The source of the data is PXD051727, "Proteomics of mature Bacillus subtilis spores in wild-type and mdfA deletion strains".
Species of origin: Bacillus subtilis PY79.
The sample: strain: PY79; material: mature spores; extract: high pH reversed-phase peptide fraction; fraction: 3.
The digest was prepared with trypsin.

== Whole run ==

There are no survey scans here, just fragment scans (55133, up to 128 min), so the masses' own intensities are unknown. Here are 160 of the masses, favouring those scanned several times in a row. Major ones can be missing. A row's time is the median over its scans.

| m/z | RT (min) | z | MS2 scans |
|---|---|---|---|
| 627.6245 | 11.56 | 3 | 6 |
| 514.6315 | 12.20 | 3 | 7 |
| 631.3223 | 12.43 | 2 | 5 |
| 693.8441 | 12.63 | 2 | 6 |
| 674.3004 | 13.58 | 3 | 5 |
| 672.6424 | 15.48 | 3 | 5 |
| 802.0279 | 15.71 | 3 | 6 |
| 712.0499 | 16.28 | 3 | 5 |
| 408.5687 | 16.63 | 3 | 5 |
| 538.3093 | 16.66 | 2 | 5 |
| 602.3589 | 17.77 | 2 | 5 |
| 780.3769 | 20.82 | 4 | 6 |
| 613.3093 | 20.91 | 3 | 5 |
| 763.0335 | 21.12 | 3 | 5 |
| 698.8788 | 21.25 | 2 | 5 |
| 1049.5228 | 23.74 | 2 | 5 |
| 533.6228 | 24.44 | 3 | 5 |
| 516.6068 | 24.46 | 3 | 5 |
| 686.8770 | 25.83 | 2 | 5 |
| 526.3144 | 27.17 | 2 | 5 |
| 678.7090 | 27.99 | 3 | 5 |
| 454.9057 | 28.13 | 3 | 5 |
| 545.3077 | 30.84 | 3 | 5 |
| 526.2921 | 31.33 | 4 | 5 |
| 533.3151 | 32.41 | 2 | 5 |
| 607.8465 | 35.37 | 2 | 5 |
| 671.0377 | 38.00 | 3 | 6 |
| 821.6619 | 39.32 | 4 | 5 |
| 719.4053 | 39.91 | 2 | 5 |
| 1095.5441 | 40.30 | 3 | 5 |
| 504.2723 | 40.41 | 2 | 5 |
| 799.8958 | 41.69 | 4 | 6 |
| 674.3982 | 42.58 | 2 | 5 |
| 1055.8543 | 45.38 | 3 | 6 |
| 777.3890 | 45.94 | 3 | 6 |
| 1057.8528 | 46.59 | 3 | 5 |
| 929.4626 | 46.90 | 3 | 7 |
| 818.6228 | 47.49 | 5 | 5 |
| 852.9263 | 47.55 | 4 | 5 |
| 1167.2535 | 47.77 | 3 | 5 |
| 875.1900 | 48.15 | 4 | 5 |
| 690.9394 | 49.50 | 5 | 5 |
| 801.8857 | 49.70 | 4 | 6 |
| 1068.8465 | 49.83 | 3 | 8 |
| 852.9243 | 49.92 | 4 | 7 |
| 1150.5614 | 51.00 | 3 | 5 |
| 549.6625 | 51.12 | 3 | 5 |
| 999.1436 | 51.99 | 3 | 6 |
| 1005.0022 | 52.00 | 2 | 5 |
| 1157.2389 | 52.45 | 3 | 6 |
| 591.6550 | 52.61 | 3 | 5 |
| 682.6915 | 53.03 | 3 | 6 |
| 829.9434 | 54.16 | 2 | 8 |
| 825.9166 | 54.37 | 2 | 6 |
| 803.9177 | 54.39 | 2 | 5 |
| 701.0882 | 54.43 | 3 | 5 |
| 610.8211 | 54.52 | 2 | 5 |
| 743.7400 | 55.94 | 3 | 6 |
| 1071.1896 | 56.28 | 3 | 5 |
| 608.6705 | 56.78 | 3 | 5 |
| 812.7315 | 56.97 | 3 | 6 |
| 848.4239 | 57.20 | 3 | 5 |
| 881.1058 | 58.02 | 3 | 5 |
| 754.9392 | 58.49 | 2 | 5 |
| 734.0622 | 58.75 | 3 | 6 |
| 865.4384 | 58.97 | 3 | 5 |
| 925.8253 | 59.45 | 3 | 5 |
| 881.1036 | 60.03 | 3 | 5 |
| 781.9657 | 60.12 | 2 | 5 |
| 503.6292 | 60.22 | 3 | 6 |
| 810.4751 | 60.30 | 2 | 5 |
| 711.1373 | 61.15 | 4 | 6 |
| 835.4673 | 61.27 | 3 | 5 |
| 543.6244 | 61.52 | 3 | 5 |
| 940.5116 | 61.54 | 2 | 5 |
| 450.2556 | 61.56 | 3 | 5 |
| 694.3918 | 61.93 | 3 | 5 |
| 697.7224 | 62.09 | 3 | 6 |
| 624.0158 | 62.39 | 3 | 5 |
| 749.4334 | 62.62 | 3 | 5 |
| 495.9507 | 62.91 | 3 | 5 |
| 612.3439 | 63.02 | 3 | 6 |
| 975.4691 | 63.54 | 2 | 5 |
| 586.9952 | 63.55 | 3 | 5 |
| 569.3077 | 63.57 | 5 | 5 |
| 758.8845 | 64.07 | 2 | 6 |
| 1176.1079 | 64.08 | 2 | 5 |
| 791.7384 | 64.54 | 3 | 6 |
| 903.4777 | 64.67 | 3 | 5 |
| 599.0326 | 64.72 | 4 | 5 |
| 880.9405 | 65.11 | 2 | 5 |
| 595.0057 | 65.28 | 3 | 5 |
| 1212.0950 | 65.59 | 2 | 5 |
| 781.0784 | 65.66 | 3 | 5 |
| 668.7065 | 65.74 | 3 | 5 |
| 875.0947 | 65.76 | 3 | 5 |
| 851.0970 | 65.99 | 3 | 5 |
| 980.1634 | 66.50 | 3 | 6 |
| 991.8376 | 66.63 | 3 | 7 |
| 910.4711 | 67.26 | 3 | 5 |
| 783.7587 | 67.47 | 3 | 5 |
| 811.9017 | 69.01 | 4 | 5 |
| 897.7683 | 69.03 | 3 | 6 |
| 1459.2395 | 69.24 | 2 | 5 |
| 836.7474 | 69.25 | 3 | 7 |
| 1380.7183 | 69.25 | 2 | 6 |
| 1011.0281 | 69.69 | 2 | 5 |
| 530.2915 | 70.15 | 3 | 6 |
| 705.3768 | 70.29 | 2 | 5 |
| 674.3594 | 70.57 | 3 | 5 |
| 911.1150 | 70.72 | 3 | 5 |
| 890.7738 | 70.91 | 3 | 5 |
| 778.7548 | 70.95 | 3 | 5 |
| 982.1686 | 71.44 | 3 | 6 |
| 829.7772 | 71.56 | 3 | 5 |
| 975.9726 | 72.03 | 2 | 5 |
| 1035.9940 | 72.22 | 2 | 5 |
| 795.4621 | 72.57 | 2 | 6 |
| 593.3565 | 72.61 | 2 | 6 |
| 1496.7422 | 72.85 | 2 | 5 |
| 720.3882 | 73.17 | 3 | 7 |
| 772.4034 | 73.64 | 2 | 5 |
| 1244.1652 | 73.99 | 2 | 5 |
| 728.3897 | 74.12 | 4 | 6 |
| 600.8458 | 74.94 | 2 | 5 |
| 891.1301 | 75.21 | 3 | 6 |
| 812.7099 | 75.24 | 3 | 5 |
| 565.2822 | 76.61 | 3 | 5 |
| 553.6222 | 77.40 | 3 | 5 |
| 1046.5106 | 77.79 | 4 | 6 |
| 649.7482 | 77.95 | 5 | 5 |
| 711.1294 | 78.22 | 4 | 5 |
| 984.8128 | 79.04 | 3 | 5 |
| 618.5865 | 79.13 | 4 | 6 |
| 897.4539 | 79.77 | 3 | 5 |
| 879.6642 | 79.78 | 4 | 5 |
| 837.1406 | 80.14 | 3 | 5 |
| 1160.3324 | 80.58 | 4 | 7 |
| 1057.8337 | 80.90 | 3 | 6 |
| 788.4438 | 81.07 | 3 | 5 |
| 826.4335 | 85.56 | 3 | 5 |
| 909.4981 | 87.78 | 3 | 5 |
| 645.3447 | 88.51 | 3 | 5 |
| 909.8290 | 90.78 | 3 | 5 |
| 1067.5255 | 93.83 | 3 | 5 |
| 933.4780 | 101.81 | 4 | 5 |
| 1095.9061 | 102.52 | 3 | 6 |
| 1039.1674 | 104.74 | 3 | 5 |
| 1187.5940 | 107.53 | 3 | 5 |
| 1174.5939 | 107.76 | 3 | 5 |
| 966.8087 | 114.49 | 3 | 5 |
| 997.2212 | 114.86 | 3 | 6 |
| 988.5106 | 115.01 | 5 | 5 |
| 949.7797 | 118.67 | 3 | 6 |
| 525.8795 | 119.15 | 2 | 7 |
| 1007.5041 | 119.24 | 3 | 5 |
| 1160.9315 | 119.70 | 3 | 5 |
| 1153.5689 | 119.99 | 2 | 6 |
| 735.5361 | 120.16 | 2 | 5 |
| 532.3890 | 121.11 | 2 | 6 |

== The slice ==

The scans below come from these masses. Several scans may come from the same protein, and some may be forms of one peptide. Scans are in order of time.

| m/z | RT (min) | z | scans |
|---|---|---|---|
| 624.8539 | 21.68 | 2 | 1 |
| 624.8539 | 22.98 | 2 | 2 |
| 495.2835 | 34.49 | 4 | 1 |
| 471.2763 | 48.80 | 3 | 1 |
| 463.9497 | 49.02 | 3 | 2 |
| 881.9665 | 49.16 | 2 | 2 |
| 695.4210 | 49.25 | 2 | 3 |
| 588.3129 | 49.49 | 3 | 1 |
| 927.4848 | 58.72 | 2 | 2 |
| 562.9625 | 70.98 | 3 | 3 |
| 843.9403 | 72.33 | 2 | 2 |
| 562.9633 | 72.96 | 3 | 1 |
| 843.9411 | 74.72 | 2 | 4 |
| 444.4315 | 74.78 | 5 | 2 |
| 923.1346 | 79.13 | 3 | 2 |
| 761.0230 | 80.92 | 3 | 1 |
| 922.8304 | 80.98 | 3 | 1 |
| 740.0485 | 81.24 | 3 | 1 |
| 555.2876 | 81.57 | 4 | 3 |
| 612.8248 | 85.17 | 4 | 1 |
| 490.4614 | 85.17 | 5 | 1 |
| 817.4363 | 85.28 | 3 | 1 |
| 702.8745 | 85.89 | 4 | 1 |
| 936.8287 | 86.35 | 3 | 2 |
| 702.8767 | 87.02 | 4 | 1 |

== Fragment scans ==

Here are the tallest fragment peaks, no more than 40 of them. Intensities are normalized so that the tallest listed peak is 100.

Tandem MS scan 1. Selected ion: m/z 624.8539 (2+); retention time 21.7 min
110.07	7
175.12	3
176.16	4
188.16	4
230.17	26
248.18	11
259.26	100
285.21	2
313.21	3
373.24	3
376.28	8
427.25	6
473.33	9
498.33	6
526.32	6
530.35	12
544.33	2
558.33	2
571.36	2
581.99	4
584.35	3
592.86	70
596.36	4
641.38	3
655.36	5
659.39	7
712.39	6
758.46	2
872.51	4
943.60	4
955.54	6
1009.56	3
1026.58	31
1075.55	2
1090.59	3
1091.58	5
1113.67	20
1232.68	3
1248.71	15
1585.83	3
Suggested sequence: (tmt)-M(ox)NVQ(deam)GPK(tmt) [90%]
Source protein: Uncharacterized zinc protease YmfH (ymfH, O31766)
What each peak is: 230.17 = cleaved tag; 376.28 = y1; 427.25 = b2-CH4SO; 473.33 = y2; 526.32 = b3-CH4SO; 530.35 = y3; 592.86 = precursor-CH4SO++; 641.38 = y4-H2O; 655.36 = b4-CH4SO; 659.39 = y4; 712.39 = b5-CH4SO; 758.46 = y5; 872.51 = y6; 1248.71 = precursor

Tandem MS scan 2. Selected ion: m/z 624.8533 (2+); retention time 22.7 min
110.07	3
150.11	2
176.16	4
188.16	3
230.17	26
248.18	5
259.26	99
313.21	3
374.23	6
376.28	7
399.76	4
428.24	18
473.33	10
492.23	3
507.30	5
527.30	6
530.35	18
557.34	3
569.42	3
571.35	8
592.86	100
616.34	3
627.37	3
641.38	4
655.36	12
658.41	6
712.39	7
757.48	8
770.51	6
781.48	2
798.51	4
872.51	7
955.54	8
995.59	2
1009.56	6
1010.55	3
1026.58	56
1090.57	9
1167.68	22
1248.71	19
Same precursor as scan 1. A modification may sit on another residue here, which would move the fragments between the two sites. Recurring here: that scan's y1, y2, y3 and y6.
Suggested sequence: (tmt)-M(ox)N(deam)VQGPK(tmt) [99%]
Source protein: Uncharacterized zinc protease YmfH (ymfH, O31766)
What each peak is: 230.17 = cleaved tag; 376.28 = y1; 428.24 = b2-CH4SO; 473.33 = y2; 492.23 = b2; 527.30 = b3-CH4SO; 530.35 = y3; 592.86 = precursor-CH4SO++; 616.34 = precursor-NH3++; 641.38 = y4-NH3; 655.36 = b4-CH4SO; 658.41 = y4; 712.39 = b5-CH4SO; 757.48 = y5; 872.51 = y6; 1248.71 = precursor

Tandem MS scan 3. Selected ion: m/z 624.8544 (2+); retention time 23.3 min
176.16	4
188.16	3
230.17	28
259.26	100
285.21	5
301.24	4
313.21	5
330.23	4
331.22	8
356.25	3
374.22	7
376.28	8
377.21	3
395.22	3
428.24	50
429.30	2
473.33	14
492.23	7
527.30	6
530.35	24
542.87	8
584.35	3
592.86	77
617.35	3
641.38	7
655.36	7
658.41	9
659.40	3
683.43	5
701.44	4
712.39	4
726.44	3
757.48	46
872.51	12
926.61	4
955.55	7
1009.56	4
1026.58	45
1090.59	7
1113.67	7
The same precursor as scan 1, but 2 min later. A modification may sit on another residue here, which would move the fragments between the two sites. The peaks in common include scan 1's y1, y2, y3 and y6.
Suggested sequence: (tmt)-M(ox)N(deam)VQGPK(tmt) [99%]
Source protein: Uncharacterized zinc protease YmfH (ymfH, O31766)
What each peak is: 230.17 = cleaved tag; 376.28 = y1; 377.21 = b1; 428.24 = b2-CH4SO; 473.33 = y2; 492.23 = b2; 527.30 = b3-CH4SO; 530.35 = y3; 592.86 = precursor-CH4SO++; 641.38 = y4-NH3; 655.36 = b4-CH4SO; 658.41 = y4; 712.39 = b5-CH4SO; 757.48 = y5; 872.51 = y6

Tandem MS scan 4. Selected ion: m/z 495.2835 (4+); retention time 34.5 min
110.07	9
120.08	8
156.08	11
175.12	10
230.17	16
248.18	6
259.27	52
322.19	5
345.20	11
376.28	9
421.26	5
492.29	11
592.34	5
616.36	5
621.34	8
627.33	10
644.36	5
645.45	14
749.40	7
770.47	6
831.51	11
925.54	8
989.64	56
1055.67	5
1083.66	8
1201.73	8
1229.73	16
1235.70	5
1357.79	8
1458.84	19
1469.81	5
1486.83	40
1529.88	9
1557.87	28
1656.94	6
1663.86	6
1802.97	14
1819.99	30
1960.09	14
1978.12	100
Suggested sequence: (tmt)-REEVK(tmt)EQEAVFR [99%]
Source protein: Uncharacterized zinc protease YmfH (ymfH, O31766)
What each peak is: 120.08 = F immonium; 175.12 = y1; 230.17 = cleaved tag; 322.19 = y2; 421.26 = y3; 492.29 = y4; 616.36 = a3; 621.34 = y5; 627.33 = b3-NH3; 644.36 = b3; 749.40 = y6; 1083.66 = b5-NH3; 1201.73 = a6; 1229.73 = b6; 1235.70 = y8; 1357.79 = b7; 1458.84 = a8; 1469.81 = b8-NH3; 1486.83 = b8; 1529.88 = a9; 1557.87 = b9; 1656.94 = b10; 1978.12 = precursor

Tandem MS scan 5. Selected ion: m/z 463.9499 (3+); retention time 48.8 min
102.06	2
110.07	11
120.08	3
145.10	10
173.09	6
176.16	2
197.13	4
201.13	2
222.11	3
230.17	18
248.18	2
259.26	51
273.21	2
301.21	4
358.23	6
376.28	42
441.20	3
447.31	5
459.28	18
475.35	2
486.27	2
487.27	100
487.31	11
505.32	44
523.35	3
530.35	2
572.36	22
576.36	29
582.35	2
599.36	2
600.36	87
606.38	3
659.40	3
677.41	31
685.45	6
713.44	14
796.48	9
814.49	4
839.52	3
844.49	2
Suggested sequence: (tmt)-AGELITAEK(tmt) [99%]
Source protein: Uncharacterized zinc protease YmfH (ymfH, O31766)
What each peak is: 102.06 = E immonium; 145.10 = internal-TA-CO; 173.09 = internal-TA; 230.17 = cleaved tag; 273.21 = a1; 301.21 = b1; 358.23 = b2; 376.28 = y1; 459.28 = a3; 487.27 = b3; 487.31 = y2-H2O; 505.32 = y2; 572.36 = a4; 576.36 = y3; 582.35 = b4-H2O; 600.36 = b4; 659.40 = y4-H2O; 677.41 = y4; 685.45 = a5; 713.44 = b5; 796.48 = b6-H2O; 814.49 = b6

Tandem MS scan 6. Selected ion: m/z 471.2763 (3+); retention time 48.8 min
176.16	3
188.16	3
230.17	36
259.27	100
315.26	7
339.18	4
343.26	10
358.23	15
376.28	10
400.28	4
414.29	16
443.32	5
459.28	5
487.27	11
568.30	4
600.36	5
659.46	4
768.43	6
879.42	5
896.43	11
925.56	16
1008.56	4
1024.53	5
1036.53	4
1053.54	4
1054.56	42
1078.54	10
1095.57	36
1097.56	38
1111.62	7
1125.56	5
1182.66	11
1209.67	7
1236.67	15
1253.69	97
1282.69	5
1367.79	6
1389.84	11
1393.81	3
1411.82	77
Suggested sequence: (tmt)-AGELITAEK(tmt), carrying a sodium ion in place of a proton (+21.982 Da) at an undetermined site [30%]
Source protein: Uncharacterized zinc protease YmfH (ymfH, O31766), if the peptide is right
What each peak is: 230.17 = cleaved tag; 358.23 = b2; 376.28 = y1; 459.28 = a3; 487.27 = b3; 600.36 = b4; 925.56 = y6; 1111.62 = y8; 1411.82 = precursor

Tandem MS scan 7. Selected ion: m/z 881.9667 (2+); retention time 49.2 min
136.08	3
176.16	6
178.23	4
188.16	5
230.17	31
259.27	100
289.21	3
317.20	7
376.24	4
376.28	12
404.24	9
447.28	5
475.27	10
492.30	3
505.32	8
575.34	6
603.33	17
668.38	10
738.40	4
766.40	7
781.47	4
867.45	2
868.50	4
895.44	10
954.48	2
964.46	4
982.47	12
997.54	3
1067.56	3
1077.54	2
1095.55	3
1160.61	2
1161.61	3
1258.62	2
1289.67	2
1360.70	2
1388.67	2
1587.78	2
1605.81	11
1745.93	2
Suggested sequence: (tmt)-SSAQYESLYEK(tmt) [99%]
Source protein: Uncharacterized zinc protease YmfH (ymfH, O31766)
What each peak is: 136.08 = Y immonium; 230.17 = cleaved tag; 289.21 = a1; 317.20 = b1; 376.24 = a2; 376.28 = y1; 404.24 = b2; 447.28 = a3; 475.27 = b3; 505.32 = y2; 575.34 = a4; 603.33 = b4; 668.38 = y3; 738.40 = a5; 766.40 = b5; 781.47 = y4; 867.45 = a6; 868.50 = y5; 895.44 = b6; 954.48 = a7; 964.46 = b7-H2O; 982.47 = b7; 997.54 = y6; 1067.56 = a8; 1077.54 = b8-H2O; 1095.55 = b8; 1160.61 = y7; 1161.61 = y7 isotope; 1258.62 = b9

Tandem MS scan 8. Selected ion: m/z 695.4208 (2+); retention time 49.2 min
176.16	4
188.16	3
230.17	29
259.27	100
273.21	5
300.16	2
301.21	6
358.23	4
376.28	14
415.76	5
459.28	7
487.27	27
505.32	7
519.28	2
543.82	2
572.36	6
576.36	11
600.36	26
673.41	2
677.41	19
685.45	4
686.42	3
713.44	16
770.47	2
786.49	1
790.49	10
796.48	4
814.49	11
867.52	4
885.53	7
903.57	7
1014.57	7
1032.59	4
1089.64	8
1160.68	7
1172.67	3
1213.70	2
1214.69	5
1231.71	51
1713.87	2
The same neutral mass as scan 5, in a different charge state and at about the same time. Shared peaks include that scan's b3, b4, b5, b6, y1, y2, y3 and y4.
Suggested sequence: (tmt)-AGELITAEK(tmt) [99%]
Source protein: Uncharacterized zinc protease YmfH (ymfH, O31766)
What each peak is: 230.17 = cleaved tag; 273.21 = a1; 300.16 = internal-GEL; 301.21 = b1; 358.23 = b2; 376.28 = y1; 459.28 = a3; 487.27 = b3; 505.32 = y2; 572.36 = a4; 576.36 = y3; 600.36 = b4; 677.41 = y4; 685.45 = a5; 686.42 = precursor-H2O++; 713.44 = b5; 786.49 = a6; 790.49 = y5; 796.48 = b6-H2O; 814.49 = b6; 867.52 = b7-H2O; 885.53 = b7; 903.57 = y6; 1014.57 = b8; 1089.64 = y8

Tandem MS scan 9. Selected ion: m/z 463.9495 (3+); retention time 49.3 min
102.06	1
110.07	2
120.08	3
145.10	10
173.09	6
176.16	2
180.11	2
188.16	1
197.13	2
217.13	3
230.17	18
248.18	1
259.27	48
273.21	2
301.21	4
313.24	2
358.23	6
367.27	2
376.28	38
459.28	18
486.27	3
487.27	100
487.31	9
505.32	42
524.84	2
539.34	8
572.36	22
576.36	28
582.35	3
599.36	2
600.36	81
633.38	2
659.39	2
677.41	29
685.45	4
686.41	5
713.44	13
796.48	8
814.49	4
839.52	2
Same neutral mass as scan 8, at another charge and at about the same time. Recurring here: scan 8's b3, b4, b5, b6, y1, y2, y3 and y4.
Suggested sequence: (tmt)-AGELITAEK(tmt) [99%]
Source protein: Uncharacterized zinc protease YmfH (ymfH, O31766)
What each peak is: 102.06 = E immonium; 145.10 = internal-TA-CO; 173.09 = internal-TA; 230.17 = cleaved tag; 273.21 = a1; 301.21 = b1; 358.23 = b2; 376.28 = y1; 459.28 = a3; 487.27 = b3; 487.31 = y2-H2O; 505.32 = y2; 572.36 = a4; 576.36 = y3; 582.35 = b4-H2O; 600.36 = b4; 659.39 = y4-H2O; 677.41 = y4; 685.45 = a5; 713.44 = b5; 796.48 = b6-H2O; 814.49 = b6

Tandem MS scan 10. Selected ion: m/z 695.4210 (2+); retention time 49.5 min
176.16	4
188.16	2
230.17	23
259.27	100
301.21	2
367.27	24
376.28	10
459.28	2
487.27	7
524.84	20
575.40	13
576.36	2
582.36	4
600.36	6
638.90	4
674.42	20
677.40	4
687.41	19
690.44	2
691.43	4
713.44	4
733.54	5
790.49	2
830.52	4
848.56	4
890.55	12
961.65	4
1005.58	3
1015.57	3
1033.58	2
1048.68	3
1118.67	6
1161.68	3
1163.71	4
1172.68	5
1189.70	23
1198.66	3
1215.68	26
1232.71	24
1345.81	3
Same precursor as scan 8 and at about the same time. Recurring here: that scan's b1, b3, b4, b5, y1, y3, y4 and y5.
Suggested sequence: (tmt)-AGELITAEK(tmt) [90%]
Source protein: Uncharacterized zinc protease YmfH (ymfH, O31766)
What each peak is: 230.17 = cleaved tag; 301.21 = b1; 376.28 = y1; 459.28 = a3; 487.27 = b3; 576.36 = y3; 600.36 = b4; 677.40 = y4; 713.44 = b5; 790.49 = y5

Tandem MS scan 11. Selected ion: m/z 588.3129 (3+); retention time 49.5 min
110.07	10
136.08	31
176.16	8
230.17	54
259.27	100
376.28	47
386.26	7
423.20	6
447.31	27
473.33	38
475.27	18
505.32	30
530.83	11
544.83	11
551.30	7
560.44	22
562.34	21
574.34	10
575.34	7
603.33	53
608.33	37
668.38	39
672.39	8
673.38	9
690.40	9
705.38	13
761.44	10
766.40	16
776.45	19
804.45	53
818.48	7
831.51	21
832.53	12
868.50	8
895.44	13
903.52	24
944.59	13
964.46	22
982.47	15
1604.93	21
The same neutral mass as scan 7, in a different charge state and at about the same time. Shared peaks include that scan's b4, b5, b6, b7, y1, y2, y3 and y5.
Suggested sequence: (tmt)-SSAQYESLYEK(tmt) [99%]
Source protein: Uncharacterized zinc protease YmfH (ymfH, O31766)
What each peak is: 136.08 = Y immonium; 230.17 = cleaved tag; 376.28 = y1; 475.27 = b3; 505.32 = y2; 575.34 = a4; 603.33 = b4; 668.38 = y3; 766.40 = b5; 868.50 = y5; 895.44 = b6; 964.46 = b7-H2O; 982.47 = b7

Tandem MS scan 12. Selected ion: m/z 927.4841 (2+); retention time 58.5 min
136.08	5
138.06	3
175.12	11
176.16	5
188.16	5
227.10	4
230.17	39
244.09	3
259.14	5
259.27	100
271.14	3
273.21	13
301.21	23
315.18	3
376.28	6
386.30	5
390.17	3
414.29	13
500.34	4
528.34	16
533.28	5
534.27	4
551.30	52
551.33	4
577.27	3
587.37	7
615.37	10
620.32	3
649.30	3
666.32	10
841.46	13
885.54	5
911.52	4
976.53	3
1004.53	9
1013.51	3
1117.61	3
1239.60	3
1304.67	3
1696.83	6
Suggested sequence: (tmt)-ALNSPEYIAN(deam)QFTR [99%]
Source protein: Uncharacterized zinc protease YmfH (ymfH, O31766)
What each peak is: 136.08 = Y immonium; 175.12 = y1; 227.10 = internal-PE; 230.17 = cleaved tag; 244.09 = internal-N(deam)Q; 259.14 = y2-NH3; 273.21 = a1; 301.21 = b1; 386.30 = a2; 390.17 = internal-PEY; 414.29 = b2; 500.34 = a3; 528.34 = b3; 533.28 = y4-H2O; 551.30 = y4; 587.37 = a4; 615.37 = b4; 649.30 = y5-NH3; 666.32 = y5; 841.46 = b6; 976.53 = a7; 1004.53 = b7; 1013.51 = y8; 1117.61 = b8; 1239.60 = y10

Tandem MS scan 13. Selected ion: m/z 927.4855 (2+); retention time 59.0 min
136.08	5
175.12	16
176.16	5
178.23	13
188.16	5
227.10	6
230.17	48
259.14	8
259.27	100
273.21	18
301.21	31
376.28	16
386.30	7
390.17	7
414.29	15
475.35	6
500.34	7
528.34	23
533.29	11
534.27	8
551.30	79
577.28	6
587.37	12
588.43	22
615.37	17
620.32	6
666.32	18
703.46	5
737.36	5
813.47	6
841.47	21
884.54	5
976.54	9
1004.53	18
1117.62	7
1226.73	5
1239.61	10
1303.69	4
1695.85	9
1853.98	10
Same precursor as scan 12. Recurring here: that scan's b4, b6, b7, b8, y1, y4, y5 and y10.
Suggested sequence: (tmt)-ALNSPEYIAN(deam)QFTR [99%]
Source protein: Uncharacterized zinc protease YmfH (ymfH, O31766)
What each peak is: 136.08 = Y immonium; 175.12 = y1; 227.10 = internal-PE; 230.17 = cleaved tag; 259.14 = y2-NH3; 273.21 = a1; 301.21 = b1; 386.30 = a2; 390.17 = internal-PEY; 414.29 = b2; 500.34 = a3; 528.34 = b3; 533.29 = y4-H2O; 534.27 = y4-NH3; 551.30 = y4; 587.37 = a4; 615.37 = b4; 666.32 = y5; 737.36 = y6; 813.47 = a6; 841.47 = b6; 976.54 = a7; 1004.53 = b7; 1117.62 = b8; 1239.61 = y10; 1303.69 = b10; 1853.98 = precursor

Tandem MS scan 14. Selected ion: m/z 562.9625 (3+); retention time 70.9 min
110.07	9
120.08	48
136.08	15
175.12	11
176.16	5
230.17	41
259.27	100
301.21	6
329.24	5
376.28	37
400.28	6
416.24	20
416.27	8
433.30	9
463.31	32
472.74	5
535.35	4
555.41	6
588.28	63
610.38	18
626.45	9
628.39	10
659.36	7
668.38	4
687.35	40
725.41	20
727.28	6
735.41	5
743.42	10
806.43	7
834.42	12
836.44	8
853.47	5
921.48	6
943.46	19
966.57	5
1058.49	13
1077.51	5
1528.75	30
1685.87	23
Suggested sequence: (tmt)-ADGDVFQDFSK(tmt) [99%]
Source protein: Uncharacterized zinc protease YmfH (ymfH, O31766)
What each peak is: 120.08 = F immonium; 230.17 = cleaved tag; 301.21 = b1; 376.28 = y1; 416.24 = b2; 463.31 = y2; 588.28 = b4; 610.38 = y3; 659.36 = a5; 687.35 = b5; 725.41 = y4; 806.43 = a6; 834.42 = b6; 836.44 = y5-NH3; 853.47 = y5; 1077.51 = b8

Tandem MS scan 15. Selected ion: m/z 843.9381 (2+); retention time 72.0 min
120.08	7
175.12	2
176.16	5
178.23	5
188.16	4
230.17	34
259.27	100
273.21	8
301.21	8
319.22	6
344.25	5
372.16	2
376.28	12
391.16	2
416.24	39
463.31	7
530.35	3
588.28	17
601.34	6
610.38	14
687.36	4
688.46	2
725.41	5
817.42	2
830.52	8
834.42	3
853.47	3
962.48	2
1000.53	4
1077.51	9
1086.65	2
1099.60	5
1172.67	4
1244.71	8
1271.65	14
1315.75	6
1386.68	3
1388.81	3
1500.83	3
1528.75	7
The same neutral mass as scan 14, in a different charge state. The peaks in common include that scan's b5, b6, b8, y1, y2, y3, y4 and y5.
Suggested sequence: (tmt)-ADGDVFQDFSK(tmt) [99%]
Source protein: Uncharacterized zinc protease YmfH (ymfH, O31766)
What each peak is: 120.08 = F immonium; 230.17 = cleaved tag; 273.21 = a1; 301.21 = b1; 376.28 = y1; 391.16 = internal-FQD; 416.24 = b2; 463.31 = y2; 588.28 = b4; 610.38 = y3; 687.36 = b5; 725.41 = y4; 834.42 = b6; 853.47 = y5; 962.48 = b7; 1000.53 = y6; 1077.51 = b8; 1099.60 = y7; 1271.65 = y9; 1386.68 = y10

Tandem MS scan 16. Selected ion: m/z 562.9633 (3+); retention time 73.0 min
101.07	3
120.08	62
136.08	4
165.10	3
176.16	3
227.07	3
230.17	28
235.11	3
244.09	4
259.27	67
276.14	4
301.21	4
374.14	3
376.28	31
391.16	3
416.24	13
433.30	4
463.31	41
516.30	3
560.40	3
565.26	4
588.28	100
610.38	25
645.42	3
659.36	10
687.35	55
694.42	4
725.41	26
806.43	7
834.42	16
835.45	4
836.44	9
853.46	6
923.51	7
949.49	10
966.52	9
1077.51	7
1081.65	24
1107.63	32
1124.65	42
The same precursor as scan 14, but 2 min later. Recurring here: scan 14's b5, b6, b8, y1, y2, y3, y4 and y5.
Suggested sequence: (tmt)-ADGDVFQDFSK(tmt) [99%]
Source protein: Uncharacterized zinc protease YmfH (ymfH, O31766)
What each peak is: 101.07 = Q immonium; 120.08 = F immonium; 230.17 = cleaved tag; 235.11 = internal-FS; 244.09 = internal-QD; 276.14 = internal-FQ; 301.21 = b1; 376.28 = y1; 391.16 = internal-FQD; 416.24 = b2; 463.31 = y2; 588.28 = b4; 610.38 = y3; 659.36 = a5; 687.35 = b5; 725.41 = y4; 806.43 = a6; 834.42 = b6; 835.45 = y5-H2O; 836.44 = y5-NH3; 853.46 = y5; 1077.51 = b8

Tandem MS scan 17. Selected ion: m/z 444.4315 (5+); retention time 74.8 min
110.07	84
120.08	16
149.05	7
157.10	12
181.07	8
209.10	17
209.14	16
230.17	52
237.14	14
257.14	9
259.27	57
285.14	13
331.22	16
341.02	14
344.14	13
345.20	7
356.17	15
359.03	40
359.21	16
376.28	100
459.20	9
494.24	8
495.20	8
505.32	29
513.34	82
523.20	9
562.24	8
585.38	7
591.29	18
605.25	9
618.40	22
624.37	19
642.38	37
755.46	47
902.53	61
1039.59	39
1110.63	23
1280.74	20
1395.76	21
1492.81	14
Suggested sequence: NEM(ox)VHVPDGIAHFLEHK(tmt) [98%]
Source protein: Uncharacterized zinc protease YmfH (ymfH, O31766)
What each peak is: 110.07 = H immonium; 120.08 = F immonium; 209.10 = internal-AH; 209.14 = internal-VH-CO; 230.17 = cleaved tag; 237.14 = internal-VH; 257.14 = internal-HF-CO; 285.14 = internal-HF; 356.17 = internal-AHF; 376.28 = y1; 513.34 = y2; 591.29 = internal-PDGIAH; 624.37 = y3-H2O; 642.38 = y3; 755.46 = y4; 902.53 = y5; 1039.59 = y6; 1110.63 = y7; 1280.74 = y9; 1395.76 = y10; 1492.81 = y11

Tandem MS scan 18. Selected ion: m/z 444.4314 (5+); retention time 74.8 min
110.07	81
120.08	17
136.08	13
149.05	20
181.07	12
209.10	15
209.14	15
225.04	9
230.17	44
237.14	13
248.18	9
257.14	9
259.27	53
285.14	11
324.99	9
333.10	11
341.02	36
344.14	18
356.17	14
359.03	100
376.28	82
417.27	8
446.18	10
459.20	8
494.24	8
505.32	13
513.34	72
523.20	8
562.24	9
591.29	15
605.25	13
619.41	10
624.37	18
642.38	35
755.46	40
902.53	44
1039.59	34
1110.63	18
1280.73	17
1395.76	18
The same precursor as scan 17 and at about the same time. Recurring here: scan 17's y2, y3, y4, y5, y6, y7, y9 and y10.
Suggested sequence: NEM(ox)VHVPDGIAHFLEHK(tmt) [98%]
Source protein: Uncharacterized zinc protease YmfH (ymfH, O31766)
What each peak is: 110.07 = H immonium; 120.08 = F immonium; 209.10 = internal-AH; 209.14 = internal-VH-CO; 230.17 = cleaved tag; 237.14 = internal-VH; 257.14 = internal-HF-CO; 285.14 = internal-HF; 356.17 = internal-AHF; 376.28 = y1; 513.34 = y2; 591.29 = internal-PDGIAH; 624.37 = y3-H2O; 642.38 = y3; 755.46 = y4; 902.53 = y5; 1039.59 = y6; 1110.63 = y7; 1280.73 = y9; 1395.76 = y10

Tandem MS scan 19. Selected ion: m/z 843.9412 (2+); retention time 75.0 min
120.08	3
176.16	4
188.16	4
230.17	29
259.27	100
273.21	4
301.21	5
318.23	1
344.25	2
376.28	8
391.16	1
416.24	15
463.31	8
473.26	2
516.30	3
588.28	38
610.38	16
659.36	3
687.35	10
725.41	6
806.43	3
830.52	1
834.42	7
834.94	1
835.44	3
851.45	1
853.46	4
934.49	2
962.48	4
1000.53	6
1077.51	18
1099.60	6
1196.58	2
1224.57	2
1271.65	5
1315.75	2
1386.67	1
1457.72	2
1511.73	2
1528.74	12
Same neutral mass as scan 16, in a different charge state, but 2 min later. Recurring here: scan 16's b5, b6, b8, y1, y2, y3, y4 and y5.
Suggested sequence: (tmt)-ADGDVFQDFSK(tmt) [99%]
Source protein: Uncharacterized zinc protease YmfH (ymfH, O31766)
What each peak is: 120.08 = F immonium; 230.17 = cleaved tag; 273.21 = a1; 301.21 = b1; 376.28 = y1; 391.16 = internal-FQD; 416.24 = b2; 463.31 = y2; 473.26 = b3; 588.28 = b4; 610.38 = y3; 659.36 = a5; 687.35 = b5; 725.41 = y4; 806.43 = a6; 834.42 = b6; 834.94 = precursor-H2O++; 835.44 = precursor-NH3++; 853.46 = y5; 934.49 = a7; 962.48 = b7; 1000.53 = y6; 1077.51 = b8; 1099.60 = y7; 1196.58 = a9; 1224.57 = b9; 1271.65 = y9; 1386.67 = y10

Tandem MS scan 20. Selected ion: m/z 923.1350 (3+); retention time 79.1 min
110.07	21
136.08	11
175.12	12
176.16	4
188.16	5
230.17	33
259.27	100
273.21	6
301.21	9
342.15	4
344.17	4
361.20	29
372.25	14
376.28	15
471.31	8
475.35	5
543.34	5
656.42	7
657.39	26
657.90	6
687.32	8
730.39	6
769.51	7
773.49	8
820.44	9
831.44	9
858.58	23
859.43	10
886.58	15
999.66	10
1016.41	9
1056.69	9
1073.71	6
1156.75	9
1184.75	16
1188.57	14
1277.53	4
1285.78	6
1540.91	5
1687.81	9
Suggested sequence: (tmt)-EK(tmt)GIIGQEINM(ox)YDDNPDWR [99%]
Source protein: Uncharacterized zinc protease YmfH (ymfH, O31766)
What each peak is: 136.08 = Y immonium; 175.12 = y1; 230.17 = cleaved tag; 344.17 = y2-NH3; 361.20 = y2; 687.32 = y5; 773.49 = b3; 858.58 = a4; 886.58 = b4; 999.66 = b5; 1056.69 = b6; 1156.75 = a7; 1184.75 = b7; 1277.53 = y10-CH4SO; 1540.91 = b10

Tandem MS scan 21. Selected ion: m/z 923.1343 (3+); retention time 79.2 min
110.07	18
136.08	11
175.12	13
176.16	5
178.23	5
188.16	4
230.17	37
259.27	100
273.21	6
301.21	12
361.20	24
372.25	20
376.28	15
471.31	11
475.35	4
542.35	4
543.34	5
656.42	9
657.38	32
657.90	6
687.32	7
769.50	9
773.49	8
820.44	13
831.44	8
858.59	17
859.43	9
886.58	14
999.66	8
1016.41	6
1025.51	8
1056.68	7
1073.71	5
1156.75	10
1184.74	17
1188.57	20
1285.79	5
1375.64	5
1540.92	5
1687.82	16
Same precursor as scan 20 and at about the same time. The peaks in common include scan 20's b4, b5, b6, b7, b10, y1, y2 and y5.
Suggested sequence: (tmt)-EK(tmt)GIIGQEINM(ox)YDDNPDWR [99%]
Source protein: Uncharacterized zinc protease YmfH (ymfH, O31766)
What each peak is: 136.08 = Y immonium; 175.12 = y1; 230.17 = cleaved tag; 361.20 = y2; 687.32 = y5; 773.49 = b3; 858.59 = a4; 886.58 = b4; 999.66 = b5; 1056.68 = b6; 1156.75 = a7; 1184.74 = b7; 1540.92 = b10
Another precursor seems to contribute: (tmt)-AAVADYPYLSNFER/2 at m/z 922.97, with 372.25 = b2; 471.31 = b3; 542.35 = b4; 820.44 = b6; 1025.51 = y8; 1188.57 = y9

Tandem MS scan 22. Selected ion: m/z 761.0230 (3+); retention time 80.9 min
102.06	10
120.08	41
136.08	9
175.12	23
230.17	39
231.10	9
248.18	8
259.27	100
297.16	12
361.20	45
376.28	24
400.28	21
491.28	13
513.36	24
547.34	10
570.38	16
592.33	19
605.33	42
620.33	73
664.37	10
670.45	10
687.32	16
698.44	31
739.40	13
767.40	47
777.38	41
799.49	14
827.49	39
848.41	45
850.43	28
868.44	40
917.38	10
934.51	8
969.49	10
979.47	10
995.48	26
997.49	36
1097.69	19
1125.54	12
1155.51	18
Relative to scan 21, this peptide measures about 486.33 Da lighter. The peaks in common include that scan's y1, y2 and y5.
Suggested sequence: (tmt)-GIIGQEINM(ox)YDDNPDWR [90%]
Source protein: Uncharacterized zinc protease YmfH (ymfH, O31766)
What each peak is: 102.06 = E immonium; 136.08 = Y immonium; 175.12 = y1; 230.17 = cleaved tag; 361.20 = y2; 400.28 = b2; 513.36 = b3; 570.38 = b4; 670.45 = a5; 687.32 = y5; 698.44 = b5; 799.49 = a6; 827.49 = b6; 917.38 = y7

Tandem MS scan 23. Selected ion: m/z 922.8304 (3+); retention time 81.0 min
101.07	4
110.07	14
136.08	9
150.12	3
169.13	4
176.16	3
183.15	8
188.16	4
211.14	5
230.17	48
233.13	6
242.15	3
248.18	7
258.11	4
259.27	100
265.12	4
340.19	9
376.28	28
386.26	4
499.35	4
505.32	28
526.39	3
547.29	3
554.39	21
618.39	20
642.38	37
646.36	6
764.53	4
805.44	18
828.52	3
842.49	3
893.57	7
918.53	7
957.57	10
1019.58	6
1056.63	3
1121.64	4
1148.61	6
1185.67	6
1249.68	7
Suggested sequence: M(ox)IK(tmt)PIEYEQLQETLYHEK(tmt) [99%]
Source protein: Uncharacterized zinc protease YmfH (ymfH, O31766)
What each peak is: 101.07 = Q immonium; 110.07 = H immonium; 136.08 = Y immonium; 183.15 = internal-PI-CO; 211.14 = internal-PI; 230.17 = cleaved tag; 233.13 = a2; 242.15 = internal-QL; 258.11 = internal-EQ; 340.19 = internal-PIE; 376.28 = y1; 505.32 = y2; 554.39 = b3-CH4SO; 618.39 = b3; 642.38 = y3; 764.53 = b5-CH4SO; 805.44 = y4; 828.52 = b5; 893.57 = b6-CH4SO; 918.53 = y5; 957.57 = b6; 1019.58 = y6; 1056.63 = b7-CH4SO; 1148.61 = y7; 1185.67 = b8-CH4SO; 1249.68 = b8

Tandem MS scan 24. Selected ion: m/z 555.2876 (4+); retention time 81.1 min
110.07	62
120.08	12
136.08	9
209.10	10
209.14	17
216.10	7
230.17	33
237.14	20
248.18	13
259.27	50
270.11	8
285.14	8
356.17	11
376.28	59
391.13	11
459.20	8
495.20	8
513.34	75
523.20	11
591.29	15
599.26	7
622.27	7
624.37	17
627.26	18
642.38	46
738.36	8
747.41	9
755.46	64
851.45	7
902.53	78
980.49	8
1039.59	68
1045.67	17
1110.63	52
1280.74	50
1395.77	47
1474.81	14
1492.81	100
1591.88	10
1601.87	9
The same neutral mass as scan 17, in a different charge state, but 6 min later. Shared peaks include that scan's y3, y4, y5, y6, y7, y9, y10 and y11.
Suggested sequence: NEM(ox)VHVPDGIAHFLEHK(tmt) [99%]
Source protein: Uncharacterized zinc protease YmfH (ymfH, O31766)
What each peak is: 110.07 = H immonium; 120.08 = F immonium; 209.10 = internal-AH; 209.14 = internal-VH-CO; 216.10 = a2; 230.17 = cleaved tag; 237.14 = internal-VH; 270.11 = internal-PDG; 285.14 = internal-HF; 356.17 = internal-AHF; 376.28 = y1; 391.13 = b3; 513.34 = y2; 591.29 = internal-PDGIAH; 599.26 = a5; 624.37 = y3-H2O; 627.26 = b5; 642.38 = y3; 755.46 = y4; 902.53 = y5; 1039.59 = y6; 1110.63 = y7; 1280.74 = y9; 1395.77 = y10; 1474.81 = y11-H2O; 1492.81 = y11; 1591.88 = y12

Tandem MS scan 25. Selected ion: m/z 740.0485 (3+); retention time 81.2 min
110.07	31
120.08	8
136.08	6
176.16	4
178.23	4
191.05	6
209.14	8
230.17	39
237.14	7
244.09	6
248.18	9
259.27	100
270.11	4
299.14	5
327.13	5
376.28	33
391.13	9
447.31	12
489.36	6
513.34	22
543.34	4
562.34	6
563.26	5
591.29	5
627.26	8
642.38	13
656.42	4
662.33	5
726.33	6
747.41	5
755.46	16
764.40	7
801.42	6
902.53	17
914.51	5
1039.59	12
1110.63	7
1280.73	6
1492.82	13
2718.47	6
The same neutral mass as scan 24, at another charge and at about the same time. The peaks in common include that scan's y2, y3, y4, y5, y6, y7, y9 and y11.
Suggested sequence: NEM(ox)VHVPDGIAHFLEHK(tmt) [99%]
Source protein: Uncharacterized zinc protease YmfH (ymfH, O31766)
What each peak is: 110.07 = H immonium; 120.08 = F immonium; 209.14 = internal-VH-CO; 230.17 = cleaved tag; 237.14 = internal-VH; 244.09 = b2; 270.11 = internal-PDG; 327.13 = b3-CH4SO; 376.28 = y1; 391.13 = b3; 513.34 = y2; 563.26 = b5-CH4SO; 591.29 = internal-PDGIAH; 627.26 = b5; 642.38 = y3; 662.33 = b6-CH4SO; 726.33 = b6; 755.46 = y4; 902.53 = y5; 914.51 = y14++; 1039.59 = y6; 1110.63 = y7; 1280.73 = y9; 1492.82 = y11

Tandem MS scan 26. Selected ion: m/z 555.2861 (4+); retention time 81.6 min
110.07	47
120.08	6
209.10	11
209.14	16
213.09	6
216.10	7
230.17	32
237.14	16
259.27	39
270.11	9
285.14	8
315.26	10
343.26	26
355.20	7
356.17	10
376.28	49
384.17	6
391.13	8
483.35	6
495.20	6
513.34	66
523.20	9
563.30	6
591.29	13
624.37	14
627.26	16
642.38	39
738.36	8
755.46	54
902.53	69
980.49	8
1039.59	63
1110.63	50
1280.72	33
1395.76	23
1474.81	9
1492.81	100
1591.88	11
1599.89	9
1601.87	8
Same neutral mass as scan 18, in a different charge state, but 7 min later. Shared peaks include scan 18's y1, y2, y3, y4, y5, y6, y7 and y10.
Suggested sequence: NEM(ox)VHVPDGIAHFLEHK(tmt) [99%]
Source protein: Uncharacterized zinc protease YmfH (ymfH, O31766)
What each peak is: 110.07 = H immonium; 120.08 = F immonium; 209.10 = internal-AH; 209.14 = internal-VH-CO; 213.09 = internal-PD; 216.10 = a2; 230.17 = cleaved tag; 237.14 = internal-VH; 270.11 = internal-PDG; 285.14 = internal-HF; 356.17 = internal-AHF; 376.28 = y1; 384.17 = internal-M(ox)VH; 391.13 = b3; 513.34 = y2; 591.29 = internal-PDGIAH; 624.37 = y3-H2O; 627.26 = b5; 642.38 = y3; 755.46 = y4; 902.53 = y5; 1039.59 = y6; 1110.63 = y7; 1395.76 = y10; 1474.81 = y11-H2O; 1492.81 = y11; 1591.88 = y12

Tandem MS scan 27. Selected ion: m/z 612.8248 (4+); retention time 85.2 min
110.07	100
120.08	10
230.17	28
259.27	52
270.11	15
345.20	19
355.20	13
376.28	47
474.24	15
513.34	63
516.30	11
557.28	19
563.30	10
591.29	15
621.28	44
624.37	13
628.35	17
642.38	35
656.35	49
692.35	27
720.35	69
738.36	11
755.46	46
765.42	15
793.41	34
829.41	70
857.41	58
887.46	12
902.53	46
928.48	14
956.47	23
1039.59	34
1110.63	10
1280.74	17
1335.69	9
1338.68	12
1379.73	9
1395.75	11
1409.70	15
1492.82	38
Against scan 25, the neutral mass is about 230.15 Da heavier. The peaks in common include that scan's y2, y3, y4, y5, y6, y7, y9 and y11. Shifted by that mass: that scan's b2 to 474.24, b3 to 621.28, b5 to 857.41, b6 to 956.47.
Suggested sequence: (tmt)-N(deam)EM(ox)VHVPDGIAHFLEHK(tmt) [99%]
Source protein: Uncharacterized zinc protease YmfH (ymfH, O31766)
What each peak is: 110.07 = H immonium; 120.08 = F immonium; 230.17 = cleaved tag; 270.11 = internal-PDG; 345.20 = b1; 376.28 = y1; 474.24 = b2; 513.34 = y2; 557.28 = b3-CH4SO; 591.29 = internal-PDGIAH; 621.28 = b3; 624.37 = y3-H2O; 642.38 = y3; 656.35 = b4-CH4SO; 692.35 = a4; 720.35 = b4; 755.46 = y4; 793.41 = b5-CH4SO; 829.41 = a5; 857.41 = b5; 902.53 = y5; 928.48 = a6; 956.47 = b6; 1039.59 = y6; 1110.63 = y7; 1280.74 = y9; 1395.75 = y10; 1409.70 = b11; 1492.82 = y11

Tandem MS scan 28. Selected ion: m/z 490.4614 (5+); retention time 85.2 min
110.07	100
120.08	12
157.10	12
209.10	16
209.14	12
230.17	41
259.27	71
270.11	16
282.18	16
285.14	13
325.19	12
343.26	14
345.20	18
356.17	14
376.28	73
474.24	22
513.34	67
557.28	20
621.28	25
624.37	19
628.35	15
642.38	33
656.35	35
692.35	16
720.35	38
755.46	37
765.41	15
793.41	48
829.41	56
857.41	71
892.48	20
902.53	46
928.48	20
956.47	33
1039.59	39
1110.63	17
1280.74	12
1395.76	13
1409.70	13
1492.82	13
The same neutral mass as scan 27, in a different charge state and at about the same time. The peaks in common include that scan's y3, y4, y5, y6, y7, y9, y10 and y11.
Suggested sequence: (tmt)-N(deam)EM(ox)VHVPDGIAHFLEHK(tmt) [99%]
Source protein: Uncharacterized zinc protease YmfH (ymfH, O31766)
What each peak is: 110.07 = H immonium; 120.08 = F immonium; 209.10 = internal-AH; 230.17 = cleaved tag; 270.11 = internal-PDG; 285.14 = internal-HF; 345.20 = b1; 356.17 = internal-AHF; 376.28 = y1; 474.24 = b2; 513.34 = y2; 557.28 = b3-CH4SO; 621.28 = b3; 624.37 = y3-H2O; 642.38 = y3; 656.35 = b4-CH4SO; 692.35 = a4; 720.35 = b4; 755.46 = y4; 793.41 = b5-CH4SO; 829.41 = a5; 857.41 = b5; 892.48 = b6-CH4SO; 902.53 = y5; 928.48 = a6; 956.47 = b6; 1039.59 = y6; 1110.63 = y7; 1280.74 = y9; 1395.76 = y10; 1409.70 = b11; 1492.82 = y11

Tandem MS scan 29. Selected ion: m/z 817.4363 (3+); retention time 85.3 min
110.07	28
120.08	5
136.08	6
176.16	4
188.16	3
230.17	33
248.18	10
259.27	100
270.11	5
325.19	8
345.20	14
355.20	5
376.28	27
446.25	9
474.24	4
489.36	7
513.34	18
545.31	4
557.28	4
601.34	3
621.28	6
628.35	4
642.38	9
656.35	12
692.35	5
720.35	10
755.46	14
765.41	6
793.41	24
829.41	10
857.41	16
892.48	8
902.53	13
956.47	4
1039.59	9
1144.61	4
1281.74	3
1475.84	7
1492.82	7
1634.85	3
Suggested sequence: (tmt)-N(deam)EM(ox)VHVPDGIAHFLEHK(tmt) picked at isotope +2 [90%]
Source protein: Uncharacterized zinc protease YmfH (ymfH, O31766)
What each peak is: 110.07 = H immonium; 120.08 = F immonium; 230.17 = cleaved tag; 270.11 = internal-PDG; 345.20 = b1; 376.28 = y1; 446.25 = a2; 474.24 = b2; 513.34 = y2; 557.28 = b3-CH4SO; 621.28 = b3; 642.38 = y3; 656.35 = b4-CH4SO; 692.35 = a4; 720.35 = b4; 755.46 = y4; 793.41 = b5-CH4SO; 829.41 = a5; 857.41 = b5; 892.48 = b6-CH4SO; 902.53 = y5; 956.47 = b6; 1039.59 = y6; 1492.82 = y11

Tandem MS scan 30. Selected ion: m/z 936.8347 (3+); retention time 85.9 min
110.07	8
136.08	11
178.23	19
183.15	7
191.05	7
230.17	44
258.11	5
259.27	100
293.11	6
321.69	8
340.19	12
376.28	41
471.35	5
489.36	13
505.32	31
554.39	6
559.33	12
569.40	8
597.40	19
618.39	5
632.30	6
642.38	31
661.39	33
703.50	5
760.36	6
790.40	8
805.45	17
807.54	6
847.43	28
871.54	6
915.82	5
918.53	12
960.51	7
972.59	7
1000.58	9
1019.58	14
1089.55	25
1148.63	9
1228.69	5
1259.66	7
Against scan 23, the neutral mass is about 42.01 Da heavier. Shared peaks include that scan's y1, y2, y3, y4, y5, y6 and y7.
Suggested sequence: (ac)-M(ox)IK(tmt)PIEYEQLQETLYHEK(tmt) [90%]
Source protein: Uncharacterized zinc protease YmfH (ymfH, O31766)
What each peak is: 110.07 = H immonium; 136.08 = Y immonium; 230.17 = cleaved tag; 321.69 = y3++; 340.19 = internal-PIE; 376.28 = y1; 505.32 = y2; 632.30 = internal-PIEYE; 642.38 = y3; 760.36 = internal-PIEYEQ; 805.45 = y4; 918.53 = y5; 1019.58 = y6; 1148.63 = y7; 1259.66 = y8-NH3

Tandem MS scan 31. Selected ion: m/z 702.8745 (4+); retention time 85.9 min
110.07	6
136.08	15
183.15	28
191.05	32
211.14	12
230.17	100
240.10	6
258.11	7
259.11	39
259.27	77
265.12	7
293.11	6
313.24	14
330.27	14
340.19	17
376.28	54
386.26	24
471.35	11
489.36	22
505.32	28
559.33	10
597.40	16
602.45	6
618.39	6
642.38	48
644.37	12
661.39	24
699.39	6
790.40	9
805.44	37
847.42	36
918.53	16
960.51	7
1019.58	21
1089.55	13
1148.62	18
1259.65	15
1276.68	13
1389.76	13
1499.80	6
Same neutral mass as scan 30, in a different charge state and at about the same time. Shared peaks include scan 30's y1, y2, y3, y4, y5, y6 and y7.
Suggested sequence: (ac)-M(ox)IK(tmt)PIEYEQLQETLYHEK(tmt) [90%]
Source protein: Uncharacterized zinc protease YmfH (ymfH, O31766)
What each peak is: 110.07 = H immonium; 136.08 = Y immonium; 230.17 = cleaved tag; 340.19 = internal-PIE; 376.28 = y1; 505.32 = y2; 642.38 = y3; 805.44 = y4; 918.53 = y5; 1019.58 = y6; 1148.62 = y7; 1259.65 = y8-NH3; 1276.68 = y8; 1389.76 = y9; 1499.80 = y10-H2O

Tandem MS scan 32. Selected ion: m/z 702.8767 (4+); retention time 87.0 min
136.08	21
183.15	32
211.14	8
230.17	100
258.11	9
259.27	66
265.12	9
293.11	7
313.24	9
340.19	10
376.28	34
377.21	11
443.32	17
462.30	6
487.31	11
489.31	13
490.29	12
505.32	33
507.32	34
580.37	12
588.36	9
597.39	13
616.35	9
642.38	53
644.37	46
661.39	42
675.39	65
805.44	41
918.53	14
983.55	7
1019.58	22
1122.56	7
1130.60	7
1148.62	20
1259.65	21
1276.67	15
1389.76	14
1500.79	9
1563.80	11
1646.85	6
The same neutral mass as scan 30, at another charge. Recurring here: that scan's y1, y2, y3, y4, y5, y6 and y7.
Suggested sequence: (ac)-M(ox)IK(tmt)PIEYEQLQETLYHEK(tmt) [99%]
Source protein: Uncharacterized zinc protease YmfH (ymfH, O31766)
What each peak is: 136.08 = Y immonium; 230.17 = cleaved tag; 340.19 = internal-PIE; 376.28 = y1; 487.31 = y2-H2O; 505.32 = y2; 642.38 = y3; 805.44 = y4; 918.53 = y5; 1019.58 = y6; 1130.60 = y7-H2O; 1148.62 = y7; 1259.65 = y8-NH3; 1276.67 = y8; 1389.76 = y9; 1500.79 = y10-NH3

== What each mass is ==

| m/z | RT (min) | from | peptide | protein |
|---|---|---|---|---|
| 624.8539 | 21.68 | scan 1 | (tmt)-M(ox)NVQ(deam)GPK(tmt) | ymfH |
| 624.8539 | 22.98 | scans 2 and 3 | (tmt)-M(ox)N(deam)VQGPK(tmt) | ymfH |
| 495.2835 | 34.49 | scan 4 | (tmt)-REEVK(tmt)EQEAVFR | ymfH |
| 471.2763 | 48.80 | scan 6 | (tmt)-AGELITAEK(tmt) and a sodium ion in place of a proton (+21.982 Da), position not fixed by the fragments (only a guess) | ymfH, if the peptide is right |
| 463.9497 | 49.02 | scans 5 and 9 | (tmt)-AGELITAEK(tmt) | ymfH |
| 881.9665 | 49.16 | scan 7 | (tmt)-SSAQYESLYEK(tmt) | ymfH |
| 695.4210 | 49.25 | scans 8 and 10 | (tmt)-AGELITAEK(tmt) | ymfH |
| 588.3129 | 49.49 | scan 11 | (tmt)-SSAQYESLYEK(tmt) | ymfH |
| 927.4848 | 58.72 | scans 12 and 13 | (tmt)-ALNSPEYIAN(deam)QFTR | ymfH |
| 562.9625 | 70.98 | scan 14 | (tmt)-ADGDVFQDFSK(tmt) | ymfH |
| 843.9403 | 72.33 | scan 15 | (tmt)-ADGDVFQDFSK(tmt) | ymfH |
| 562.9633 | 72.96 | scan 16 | (tmt)-ADGDVFQDFSK(tmt) | ymfH |
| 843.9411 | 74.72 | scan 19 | (tmt)-ADGDVFQDFSK(tmt) | ymfH |
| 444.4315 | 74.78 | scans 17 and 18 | NEM(ox)VHVPDGIAHFLEHK(tmt) | ymfH |
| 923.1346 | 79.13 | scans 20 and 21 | (tmt)-EK(tmt)GIIGQEINM(ox)YDDNPDWR | ymfH |
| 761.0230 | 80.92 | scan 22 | (tmt)-GIIGQEINM(ox)YDDNPDWR | ymfH |
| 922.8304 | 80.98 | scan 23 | M(ox)IK(tmt)PIEYEQLQETLYHEK(tmt) | ymfH |
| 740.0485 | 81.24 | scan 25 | NEM(ox)VHVPDGIAHFLEHK(tmt) | ymfH |
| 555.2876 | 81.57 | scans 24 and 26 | NEM(ox)VHVPDGIAHFLEHK(tmt) | ymfH |
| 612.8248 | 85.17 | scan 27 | (tmt)-N(deam)EM(ox)VHVPDGIAHFLEHK(tmt) | ymfH |
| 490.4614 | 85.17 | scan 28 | (tmt)-N(deam)EM(ox)VHVPDGIAHFLEHK(tmt) | ymfH |
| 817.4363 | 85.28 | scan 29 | (tmt)-N(deam)EM(ox)VHVPDGIAHFLEHK(tmt) picked at isotope +2 | ymfH |
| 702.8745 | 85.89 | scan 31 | (ac)-M(ox)IK(tmt)PIEYEQLQETLYHEK(tmt) | ymfH |
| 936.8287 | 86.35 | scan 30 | (ac)-M(ox)IK(tmt)PIEYEQLQETLYHEK(tmt) | ymfH |
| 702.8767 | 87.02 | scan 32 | (ac)-M(ox)IK(tmt)PIEYEQLQETLYHEK(tmt) | ymfH |

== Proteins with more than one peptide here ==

- Scans 1, 2, 3, 4, 5, 7, 8, 9, 10, 11, 12, 13, 14, 15, 16, 17, 18, 19, 20, 21, 22, 23, 24, 25, 26, 27, 28, 29, 30, 31 and 32: 10 peptides of Uncharacterized zinc protease YmfH (ymfH, O31766). These scans cover residues 1-18, 57-73, 78-88, 136-154, 235-246, 253-259, 294-304, 347-355 and 370-383 of its 428 residues. Scan 6 may belong here too.